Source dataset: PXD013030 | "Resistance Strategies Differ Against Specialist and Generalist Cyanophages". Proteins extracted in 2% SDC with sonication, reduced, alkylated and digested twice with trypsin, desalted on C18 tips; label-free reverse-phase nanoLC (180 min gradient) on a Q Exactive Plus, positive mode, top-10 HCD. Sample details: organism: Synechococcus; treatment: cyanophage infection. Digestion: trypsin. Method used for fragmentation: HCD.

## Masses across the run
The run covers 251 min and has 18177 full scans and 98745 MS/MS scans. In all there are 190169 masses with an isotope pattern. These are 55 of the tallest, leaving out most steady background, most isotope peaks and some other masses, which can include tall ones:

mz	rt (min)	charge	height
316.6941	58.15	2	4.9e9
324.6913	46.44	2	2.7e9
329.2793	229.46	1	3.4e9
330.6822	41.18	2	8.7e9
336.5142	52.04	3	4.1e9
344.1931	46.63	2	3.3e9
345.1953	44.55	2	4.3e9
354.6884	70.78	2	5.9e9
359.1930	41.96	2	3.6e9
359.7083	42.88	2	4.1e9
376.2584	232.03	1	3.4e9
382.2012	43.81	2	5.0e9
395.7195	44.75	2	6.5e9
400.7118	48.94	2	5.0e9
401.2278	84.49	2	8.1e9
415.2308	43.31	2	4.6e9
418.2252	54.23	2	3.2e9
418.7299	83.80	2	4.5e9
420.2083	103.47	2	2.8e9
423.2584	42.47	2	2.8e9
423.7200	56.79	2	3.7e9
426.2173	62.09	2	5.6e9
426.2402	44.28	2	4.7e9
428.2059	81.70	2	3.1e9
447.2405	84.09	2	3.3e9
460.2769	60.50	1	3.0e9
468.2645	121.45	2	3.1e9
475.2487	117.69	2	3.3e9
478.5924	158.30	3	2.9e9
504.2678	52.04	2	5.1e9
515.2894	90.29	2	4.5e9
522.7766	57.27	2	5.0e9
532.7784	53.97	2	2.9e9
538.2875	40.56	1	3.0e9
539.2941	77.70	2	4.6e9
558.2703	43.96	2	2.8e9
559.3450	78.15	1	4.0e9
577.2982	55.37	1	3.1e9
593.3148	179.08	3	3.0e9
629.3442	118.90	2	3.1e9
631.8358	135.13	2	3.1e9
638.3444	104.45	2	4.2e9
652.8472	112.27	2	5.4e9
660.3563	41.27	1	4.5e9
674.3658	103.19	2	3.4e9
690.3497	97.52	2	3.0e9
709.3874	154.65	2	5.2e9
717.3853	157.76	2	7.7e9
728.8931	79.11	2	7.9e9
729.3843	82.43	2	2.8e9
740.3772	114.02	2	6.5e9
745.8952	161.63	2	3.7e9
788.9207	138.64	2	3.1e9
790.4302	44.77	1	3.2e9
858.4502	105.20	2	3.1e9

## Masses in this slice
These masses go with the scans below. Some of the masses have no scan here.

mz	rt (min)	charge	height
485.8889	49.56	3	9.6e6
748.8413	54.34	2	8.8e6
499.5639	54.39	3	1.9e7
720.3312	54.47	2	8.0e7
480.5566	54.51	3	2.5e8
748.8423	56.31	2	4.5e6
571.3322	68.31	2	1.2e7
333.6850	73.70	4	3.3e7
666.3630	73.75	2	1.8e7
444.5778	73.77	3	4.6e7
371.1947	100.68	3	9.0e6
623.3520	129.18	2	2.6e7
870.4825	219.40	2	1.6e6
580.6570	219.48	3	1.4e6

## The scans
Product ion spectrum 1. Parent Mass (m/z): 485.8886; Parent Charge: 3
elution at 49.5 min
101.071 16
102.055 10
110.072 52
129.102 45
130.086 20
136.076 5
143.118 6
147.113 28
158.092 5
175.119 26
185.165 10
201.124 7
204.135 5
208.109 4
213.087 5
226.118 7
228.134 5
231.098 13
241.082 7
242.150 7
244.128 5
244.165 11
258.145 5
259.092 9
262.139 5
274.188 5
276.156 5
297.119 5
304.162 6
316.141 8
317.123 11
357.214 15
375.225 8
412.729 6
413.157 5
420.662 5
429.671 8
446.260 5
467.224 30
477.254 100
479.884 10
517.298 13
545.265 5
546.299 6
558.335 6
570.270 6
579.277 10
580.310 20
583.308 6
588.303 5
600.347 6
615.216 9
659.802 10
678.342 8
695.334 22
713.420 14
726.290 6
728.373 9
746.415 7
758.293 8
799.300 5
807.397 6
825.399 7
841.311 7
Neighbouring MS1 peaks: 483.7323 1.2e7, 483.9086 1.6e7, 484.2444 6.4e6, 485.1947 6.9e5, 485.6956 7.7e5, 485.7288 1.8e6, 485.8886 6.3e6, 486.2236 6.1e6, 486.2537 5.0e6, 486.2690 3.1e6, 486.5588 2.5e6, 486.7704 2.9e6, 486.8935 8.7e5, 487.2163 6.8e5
Ion assignments:
immonium E	102.06
immonium H	110.07
immonium Y	136.08
y_1-NH3	158.09
y_1	175.12
y_2	304.16
b_2	317.12
int(KDL)	357.21
b_3-H2O	413.16
b_7-H2O^2	429.67
y_3	467.22
prec-H2O^3	479.88
y_9^2	570.27
y_4	580.31
b_5-H2O	615.22
y_5	695.33
Potential peptides: {"H(ox)YNSDKDLYER": "favoured, 65%"}

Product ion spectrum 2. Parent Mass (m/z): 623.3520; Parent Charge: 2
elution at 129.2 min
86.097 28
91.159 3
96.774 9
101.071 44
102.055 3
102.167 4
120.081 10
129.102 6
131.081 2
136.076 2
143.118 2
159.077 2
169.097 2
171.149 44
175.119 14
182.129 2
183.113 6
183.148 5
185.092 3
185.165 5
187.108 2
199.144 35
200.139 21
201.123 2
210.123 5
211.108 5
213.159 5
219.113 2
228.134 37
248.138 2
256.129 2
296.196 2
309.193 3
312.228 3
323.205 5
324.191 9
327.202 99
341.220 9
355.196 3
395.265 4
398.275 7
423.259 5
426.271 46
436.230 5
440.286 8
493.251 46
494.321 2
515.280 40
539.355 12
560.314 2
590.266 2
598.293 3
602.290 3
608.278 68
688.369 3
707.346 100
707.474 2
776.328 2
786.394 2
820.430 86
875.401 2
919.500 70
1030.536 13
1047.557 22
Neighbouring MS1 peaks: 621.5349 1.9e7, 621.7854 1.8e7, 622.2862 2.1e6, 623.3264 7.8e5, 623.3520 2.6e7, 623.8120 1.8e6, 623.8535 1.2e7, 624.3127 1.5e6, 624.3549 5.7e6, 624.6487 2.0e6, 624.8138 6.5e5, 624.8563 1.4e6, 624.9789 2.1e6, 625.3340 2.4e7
Ion assignments:
immonium L/I	86.10
immonium Q	101.07
immonium F	120.08
a_2	171.15
y_1	175.12
int(VI-CO)	185.17
b_2	199.14
int(VQ-CO)	200.14
int(VI)	213.16
int(VQ)	228.13
b_3-H2O	309.19
int(VIV)	312.23
b_3	327.20
int(QVI)	341.22
a_4	398.28
b_4	426.27
y_3	436.23
int(VQVI)	440.29
y_4	493.25
b_5	539.36
y_5	608.28
y_6	707.35
y_7	820.43
y_8	919.50
y_9-NH3	1030.54
y_9	1047.56
Potential peptides: {"VVQVIVN(deam)GFNR": "secure, 99%"}

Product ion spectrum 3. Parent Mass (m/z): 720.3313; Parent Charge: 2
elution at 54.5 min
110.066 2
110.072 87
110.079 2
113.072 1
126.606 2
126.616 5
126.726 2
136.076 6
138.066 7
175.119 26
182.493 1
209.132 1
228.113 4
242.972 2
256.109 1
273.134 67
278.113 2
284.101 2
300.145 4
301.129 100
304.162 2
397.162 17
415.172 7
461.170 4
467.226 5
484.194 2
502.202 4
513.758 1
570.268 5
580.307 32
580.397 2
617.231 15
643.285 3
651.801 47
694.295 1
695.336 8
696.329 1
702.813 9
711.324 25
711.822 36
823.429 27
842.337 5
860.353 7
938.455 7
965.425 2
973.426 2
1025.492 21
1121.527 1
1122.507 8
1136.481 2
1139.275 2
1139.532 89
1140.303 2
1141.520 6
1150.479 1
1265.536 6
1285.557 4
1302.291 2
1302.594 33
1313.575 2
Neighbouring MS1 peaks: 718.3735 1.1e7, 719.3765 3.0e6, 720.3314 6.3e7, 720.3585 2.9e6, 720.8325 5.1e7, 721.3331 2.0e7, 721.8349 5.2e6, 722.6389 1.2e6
Ion assignments:
immonium H	110.07
immonium Y	136.08
y_1	175.12
a_2	273.13
int(YN)	278.11
b_2	301.13
y_2	304.16
b_3-H2O	397.16
b_3	415.17
y_3	467.23
b_4-H2O	484.19
b_4	502.20
y_9^2	570.27
y_4	580.31
b_5	617.23
y_10-NH3^2	643.29
y_10^2	651.80
y_5	695.34
prec-H2O^2	711.32
prec-NH3^2	711.82
y_6	823.43
b_7-H2O	842.34
b_7	860.35
y_7	938.46
b_8	973.43
y_8	1025.49
y_9-H2O	1121.53
y_9-NH3	1122.51
y_9	1139.53
b_10	1265.54
y_10-NH3	1285.56
y_10	1302.59
Potential peptides: {"HYNSDKDLYER": "secure, 99%"}

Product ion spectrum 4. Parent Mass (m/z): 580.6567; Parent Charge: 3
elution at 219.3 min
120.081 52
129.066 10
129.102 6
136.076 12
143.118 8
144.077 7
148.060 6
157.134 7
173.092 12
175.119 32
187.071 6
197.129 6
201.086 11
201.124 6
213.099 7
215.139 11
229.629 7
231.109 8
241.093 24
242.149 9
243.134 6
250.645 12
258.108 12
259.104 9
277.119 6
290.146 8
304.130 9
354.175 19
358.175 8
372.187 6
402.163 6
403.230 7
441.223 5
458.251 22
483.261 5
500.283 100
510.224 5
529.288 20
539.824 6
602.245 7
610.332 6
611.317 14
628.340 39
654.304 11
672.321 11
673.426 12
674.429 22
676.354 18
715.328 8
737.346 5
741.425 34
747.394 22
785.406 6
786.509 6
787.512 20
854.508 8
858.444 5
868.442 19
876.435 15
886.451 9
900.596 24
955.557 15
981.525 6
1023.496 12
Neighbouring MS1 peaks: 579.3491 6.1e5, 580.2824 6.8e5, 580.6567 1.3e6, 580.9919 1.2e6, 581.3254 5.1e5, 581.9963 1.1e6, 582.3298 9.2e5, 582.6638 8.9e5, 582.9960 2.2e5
Ion assignments:
b_2	129.07
int(TA)	173.09
y_1	175.12
int(GE)	187.07
int(IT-H2O)	197.13
int(IT)	215.14
int(LQ)	242.15
int(EL)	243.13
y_4^2	250.65
b_3	258.11
y_2	290.15
y_3	403.23
y_4-NH3	483.26
y_4	500.28
y_5-H2O	610.33
y_5-NH3	611.32
y_5	628.34
b_7-H2O	654.30
b_7	672.32
y_6	741.43
b_8	785.41
y_7	854.51
b_9-H2O	868.44
b_9	886.45
y_8	955.56
b_10-H2O	981.53
Potential peptides: {"AGELETAITLLQPLDR": "secure, 99%"}
Looks chimeric with: AESDAQIFEAFAPWR (3+, m/z 579.95): b_2 201.09, y_3 458.25, y_4 529.29, b_6 602.25, y_5 676.35, b_7 715.33, y_6 747.39, y_7 876.44

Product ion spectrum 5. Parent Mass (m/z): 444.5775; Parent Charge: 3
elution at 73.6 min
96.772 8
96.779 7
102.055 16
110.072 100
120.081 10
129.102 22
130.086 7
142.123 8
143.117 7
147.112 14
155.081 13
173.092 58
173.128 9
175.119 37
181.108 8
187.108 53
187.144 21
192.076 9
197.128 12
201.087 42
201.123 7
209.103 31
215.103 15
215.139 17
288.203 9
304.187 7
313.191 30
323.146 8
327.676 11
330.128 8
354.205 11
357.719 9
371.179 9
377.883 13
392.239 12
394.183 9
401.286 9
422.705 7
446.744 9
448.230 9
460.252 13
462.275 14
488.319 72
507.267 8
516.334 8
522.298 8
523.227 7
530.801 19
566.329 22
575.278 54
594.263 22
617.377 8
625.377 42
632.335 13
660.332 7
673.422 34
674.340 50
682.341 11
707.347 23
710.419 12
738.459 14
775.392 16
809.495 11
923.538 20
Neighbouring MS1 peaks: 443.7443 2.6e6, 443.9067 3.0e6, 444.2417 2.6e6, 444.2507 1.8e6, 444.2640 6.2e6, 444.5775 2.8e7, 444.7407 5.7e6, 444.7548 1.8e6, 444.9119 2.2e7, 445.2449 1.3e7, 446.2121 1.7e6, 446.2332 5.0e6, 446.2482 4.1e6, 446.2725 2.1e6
Ion assignments:
immonium E	102.06
immonium H	110.07
a_2	173.09
int(SL-CO)	173.13
y_1	175.12
int(AH-CO)	181.11
b_2	201.09
int(SL)	201.12
int(AH)	209.10
y_2	288.20
y_5-H2O^2	304.19
y_5^2	313.19
int(AHN)	323.15
y_9^3	354.21
y_10^3	377.88
int(AHNA)	394.18
y_3	401.29
b_8^2	422.71
y_8^2	462.28
y_4	488.32
y_9-NH3^2	522.30
b_5	523.23
y_9^2	530.80
y_10^2	566.33
b_6	594.26
y_5	625.38
b_7	707.35
y_6	738.46
y_7	809.50
y_8	923.54
Potential peptides: {"AEAHNAIHSLIR": "secure, 99%"}

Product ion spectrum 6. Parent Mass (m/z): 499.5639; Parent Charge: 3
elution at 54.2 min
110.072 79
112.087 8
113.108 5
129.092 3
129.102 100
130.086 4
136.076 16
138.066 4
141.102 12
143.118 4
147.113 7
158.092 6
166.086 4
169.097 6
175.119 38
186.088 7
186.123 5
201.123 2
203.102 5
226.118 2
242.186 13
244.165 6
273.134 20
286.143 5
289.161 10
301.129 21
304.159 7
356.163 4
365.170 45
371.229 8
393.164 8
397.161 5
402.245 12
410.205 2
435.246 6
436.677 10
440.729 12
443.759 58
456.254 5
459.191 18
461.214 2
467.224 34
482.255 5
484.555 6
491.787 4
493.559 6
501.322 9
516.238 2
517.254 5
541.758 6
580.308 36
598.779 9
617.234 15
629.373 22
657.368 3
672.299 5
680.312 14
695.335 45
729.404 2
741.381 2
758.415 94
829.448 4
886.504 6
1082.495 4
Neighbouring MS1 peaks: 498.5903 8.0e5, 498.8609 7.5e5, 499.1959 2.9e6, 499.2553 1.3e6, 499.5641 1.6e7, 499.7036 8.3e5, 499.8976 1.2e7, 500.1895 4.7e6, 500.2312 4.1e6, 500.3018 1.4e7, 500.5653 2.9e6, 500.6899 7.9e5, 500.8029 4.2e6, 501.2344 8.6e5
Against scan 3, the neutral mass is about 57.02 Da heavier. Shared peaks include that scan's b_2, b_5, y_1, y_2, y_3, y_4 and y_5. Moved by the same mass, divided by the ion's charge: that scan's y_9^2 to 598.78, y_10^2 to 680.31.
Ion assignments:
immonium H	110.07
immonium R-NH3	112.09
immonium Y	136.08
y_1-NH3	158.09
y_1	175.12
a_2	273.13
b_2	301.13
y_2	304.16
b_6-NH3^2	393.16
b_3-H2O	397.16
y_6^2	440.73
b_7^2	459.19
y_3	467.22
prec-H2O^3	493.56
y_8^2	541.76
y_4	580.31
y_9^2	598.78
b_5	617.23
y_10^2	680.31
y_5	695.34
Potential peptides: {"HYNSDK(cam)DLYER": "probable, 90%"}

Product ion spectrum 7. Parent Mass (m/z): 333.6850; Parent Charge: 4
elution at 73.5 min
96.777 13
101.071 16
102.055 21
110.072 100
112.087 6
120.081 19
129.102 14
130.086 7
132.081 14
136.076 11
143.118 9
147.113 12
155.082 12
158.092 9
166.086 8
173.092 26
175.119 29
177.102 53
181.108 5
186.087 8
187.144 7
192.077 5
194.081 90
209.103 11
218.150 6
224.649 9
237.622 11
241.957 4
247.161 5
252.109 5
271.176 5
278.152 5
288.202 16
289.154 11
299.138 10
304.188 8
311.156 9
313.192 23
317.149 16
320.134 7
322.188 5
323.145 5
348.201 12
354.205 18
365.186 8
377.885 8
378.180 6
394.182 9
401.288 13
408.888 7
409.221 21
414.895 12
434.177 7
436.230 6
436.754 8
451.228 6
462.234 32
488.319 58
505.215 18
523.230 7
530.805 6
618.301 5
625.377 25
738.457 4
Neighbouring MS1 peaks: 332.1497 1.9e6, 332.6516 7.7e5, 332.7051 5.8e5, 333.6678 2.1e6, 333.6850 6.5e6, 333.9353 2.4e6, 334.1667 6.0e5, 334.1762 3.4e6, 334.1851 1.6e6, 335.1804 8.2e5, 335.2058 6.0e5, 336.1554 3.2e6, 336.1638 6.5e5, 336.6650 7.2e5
Same neutral mass as scan 5, at another charge and at about the same time. Recurring here: scan 5's y_3, y_4, y_5, y_5^2, y_6, y_9^2, y_9^3 and y_10^3.
Ion assignments:
immonium E	102.06
immonium H	110.07
immonium R-NH3	112.09
y_1-NH3	158.09
a_2	173.09
y_1	175.12
y_2-NH3	271.18
y_2	288.20
y_5-H2O^2	304.19
b_9^3	311.16
y_5^2	313.19
int(AIH)	322.19
int(AHN)	323.15
y_9^3	354.21
y_10^3	377.89
int(AHNA)	394.18
y_3	401.29
int(AIHS)	409.22
int(HNAI)	436.23
y_4	488.32
b_5-H2O	505.22
b_5	523.23
y_9^2	530.81
y_5	625.38
y_6	738.46
Potential peptides: {"AEAHNAIHSLIR": "secure, 99%"}

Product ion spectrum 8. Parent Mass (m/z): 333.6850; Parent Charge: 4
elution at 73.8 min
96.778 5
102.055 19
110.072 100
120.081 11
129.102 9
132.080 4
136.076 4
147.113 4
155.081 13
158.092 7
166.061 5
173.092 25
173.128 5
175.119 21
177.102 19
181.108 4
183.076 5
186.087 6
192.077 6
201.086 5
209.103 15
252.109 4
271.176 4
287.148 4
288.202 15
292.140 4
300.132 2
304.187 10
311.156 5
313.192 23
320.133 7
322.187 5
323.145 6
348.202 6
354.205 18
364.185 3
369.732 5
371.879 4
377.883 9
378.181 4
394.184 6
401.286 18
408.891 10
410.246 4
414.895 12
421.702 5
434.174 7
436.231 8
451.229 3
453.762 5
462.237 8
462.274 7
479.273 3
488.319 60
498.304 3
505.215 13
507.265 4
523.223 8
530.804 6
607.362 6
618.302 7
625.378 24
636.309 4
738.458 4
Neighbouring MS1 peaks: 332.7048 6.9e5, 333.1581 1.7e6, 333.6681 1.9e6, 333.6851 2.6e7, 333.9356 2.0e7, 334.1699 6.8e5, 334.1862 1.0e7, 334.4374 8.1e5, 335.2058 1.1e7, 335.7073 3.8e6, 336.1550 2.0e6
The same precursor as scan 7 and at about the same time. Recurring here: scan 7's y_3, y_4, y_5, y_5^2, y_6, y_9^2, y_9^3 and y_10^3.
Ion assignments:
immonium E	102.06
immonium H	110.07
y_1-NH3	158.09
a_2	173.09
y_1	175.12
int(AH-CO)	181.11
b_2-H2O	183.08
int(NA)	186.09
b_2	201.09
int(AH)	209.10
int(HN)	252.11
y_2-NH3	271.18
y_2	288.20
y_5-H2O^2	304.19
y_5^2	313.19
int(AIH)	322.19
int(AHN)	323.15
y_9^3	354.21
y_6^2	369.73
y_10^3	377.88
int(AHNA)	394.18
y_3	401.29
int(HNAI)	436.23
y_8-NH3^2	453.76
y_8^2	462.27
y_4	488.32
b_5-H2O	505.22
b_5	523.22
y_9^2	530.80
y_5-H2O	607.36
y_5	625.38
y_6	738.46
Potential peptides: {"AEAHNAIHSLIR": "secure, 99%"}

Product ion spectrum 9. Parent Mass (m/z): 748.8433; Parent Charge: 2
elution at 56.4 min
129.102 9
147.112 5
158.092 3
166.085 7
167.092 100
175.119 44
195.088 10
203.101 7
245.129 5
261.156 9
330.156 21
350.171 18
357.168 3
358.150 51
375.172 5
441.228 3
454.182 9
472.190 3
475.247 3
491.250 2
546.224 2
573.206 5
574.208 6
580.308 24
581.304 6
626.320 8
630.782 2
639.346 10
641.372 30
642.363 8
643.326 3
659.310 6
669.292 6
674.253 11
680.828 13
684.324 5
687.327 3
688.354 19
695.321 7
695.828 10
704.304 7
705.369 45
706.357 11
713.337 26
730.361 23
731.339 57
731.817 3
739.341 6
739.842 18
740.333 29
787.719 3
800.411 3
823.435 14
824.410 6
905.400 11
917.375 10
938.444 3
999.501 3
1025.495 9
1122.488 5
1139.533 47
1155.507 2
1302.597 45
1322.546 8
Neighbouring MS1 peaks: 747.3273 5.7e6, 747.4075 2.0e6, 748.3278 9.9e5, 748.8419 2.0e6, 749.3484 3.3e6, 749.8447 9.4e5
Against scan 3, this peptide measures about 57.02 Da heavier. Shared peaks include that scan's y_1, y_4, y_6, y_8, y_9 and y_10. Shifted by that mass: that scan's b_2 to 358.15, b_3 to 472.19, b_5 to 674.25, b_7 to 917.38.
Ion assignments:
y_1-NH3	158.09
a_1	167.09
y_1	175.12
a_2	330.16
b_2	358.15
b_3-H2O	454.18
b_3	472.19
y_4	580.31
b_5	674.25
prec-H2O^2	739.84
prec-NH3^2	740.33
y_6	823.44
b_7	917.38
y_8	1025.50
y_9	1139.53
y_10	1302.60
Potential peptides: {"H(cam)YNSDKDLYER": "favoured, 70%", "(cam)-HYNSDKDLYER": "outside chance, 20%"}

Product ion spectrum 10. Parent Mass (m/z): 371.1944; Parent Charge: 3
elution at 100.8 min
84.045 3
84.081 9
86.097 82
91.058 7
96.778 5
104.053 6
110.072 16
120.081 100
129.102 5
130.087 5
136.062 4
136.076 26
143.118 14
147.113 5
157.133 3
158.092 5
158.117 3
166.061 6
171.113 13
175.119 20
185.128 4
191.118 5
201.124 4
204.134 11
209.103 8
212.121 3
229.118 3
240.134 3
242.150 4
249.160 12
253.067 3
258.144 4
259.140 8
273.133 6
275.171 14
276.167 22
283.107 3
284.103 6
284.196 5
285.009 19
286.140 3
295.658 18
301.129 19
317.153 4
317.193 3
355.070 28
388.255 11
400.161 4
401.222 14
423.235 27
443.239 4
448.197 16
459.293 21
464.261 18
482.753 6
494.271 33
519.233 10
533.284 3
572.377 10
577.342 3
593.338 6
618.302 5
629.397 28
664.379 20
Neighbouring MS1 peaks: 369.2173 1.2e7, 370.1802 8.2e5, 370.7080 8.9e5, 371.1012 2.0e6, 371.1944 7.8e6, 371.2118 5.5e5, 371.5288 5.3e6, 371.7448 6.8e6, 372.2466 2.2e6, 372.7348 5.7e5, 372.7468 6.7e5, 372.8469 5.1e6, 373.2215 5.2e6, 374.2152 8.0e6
Ion assignments:
immonium H	110.07
immonium F	120.08
immonium Y	136.08
int(AV-CO)	143.12
y_1-NH3	158.09
int(AV)	171.11
y_1	175.12
int(HA)	209.10
y_3^2	212.12
int(AVA)	242.15
y_2-NH3	259.14
int(YH-CO)	273.13
y_2	276.17
int(YH)	301.13
y_7^2	401.22
y_3	423.24
b_3	448.20
y_8^2	482.75
y_4	494.27
b_4	519.23
y_5	593.34
b_5	618.30
y_6	664.38
Potential peptides: {"FYHAVAFTR": "secure, 99%"}

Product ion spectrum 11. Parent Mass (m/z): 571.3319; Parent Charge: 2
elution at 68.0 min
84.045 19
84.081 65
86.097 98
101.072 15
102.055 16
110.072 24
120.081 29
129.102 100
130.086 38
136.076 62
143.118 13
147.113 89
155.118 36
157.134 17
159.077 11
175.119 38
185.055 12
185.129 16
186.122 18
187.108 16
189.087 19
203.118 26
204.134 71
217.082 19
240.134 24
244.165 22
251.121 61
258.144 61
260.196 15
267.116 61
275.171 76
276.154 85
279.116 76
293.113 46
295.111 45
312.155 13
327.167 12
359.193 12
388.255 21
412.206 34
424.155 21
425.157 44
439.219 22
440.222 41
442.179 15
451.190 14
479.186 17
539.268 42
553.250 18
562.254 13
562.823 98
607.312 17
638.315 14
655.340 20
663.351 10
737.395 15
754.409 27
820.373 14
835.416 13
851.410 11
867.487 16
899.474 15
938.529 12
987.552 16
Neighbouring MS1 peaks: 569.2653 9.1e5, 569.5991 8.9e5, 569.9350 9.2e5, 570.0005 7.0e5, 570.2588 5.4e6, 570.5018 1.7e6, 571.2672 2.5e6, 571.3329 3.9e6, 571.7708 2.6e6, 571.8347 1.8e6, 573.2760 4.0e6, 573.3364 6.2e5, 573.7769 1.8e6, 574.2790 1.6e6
Ion assignments:
immonium Q-NH3	84.05
immonium K-NH3	84.08
immonium L/I	86.10
immonium Q	101.07
y_1-H2O	129.10
y_1-NH3	130.09
y_1	147.11
b_1	155.12
y_2-H2O	186.12
y_2-NH3	187.11
y_2	204.13
y_5^2	244.17
y_3-NH3	258.14
y_3	275.17
b_3	327.17
y_4	388.26
prec-NH3^2	562.82
b_6-NH3	638.32
b_6	655.34
b_7	754.41
b_8	867.49
b_9	938.53
y_10	987.55
Potential peptides: {"(+26)-KGDTVQVIAGK": "probable, 90%"}

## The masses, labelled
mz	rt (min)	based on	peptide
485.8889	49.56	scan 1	H(ox)YNSDKDLYER (uncertain)
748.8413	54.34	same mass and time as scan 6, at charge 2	HYNSDK(cam)DLYER
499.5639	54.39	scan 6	HYNSDK(cam)DLYER
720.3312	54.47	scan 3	HYNSDKDLYER
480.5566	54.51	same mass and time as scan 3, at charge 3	HYNSDKDLYER
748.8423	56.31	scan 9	H(cam)YNSDKDLYER (site uncertain)
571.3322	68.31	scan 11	(+26)-KGDTVQVIAGK
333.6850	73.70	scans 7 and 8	AEAHNAIHSLIR
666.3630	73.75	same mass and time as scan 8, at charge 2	AEAHNAIHSLIR
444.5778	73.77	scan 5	AEAHNAIHSLIR
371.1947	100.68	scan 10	FYHAVAFTR
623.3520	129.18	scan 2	VVQVIVN(deam)GFNR
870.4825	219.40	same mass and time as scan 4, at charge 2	AGELETAITLLQPLDR
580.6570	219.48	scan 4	AGELETAITLLQPLDR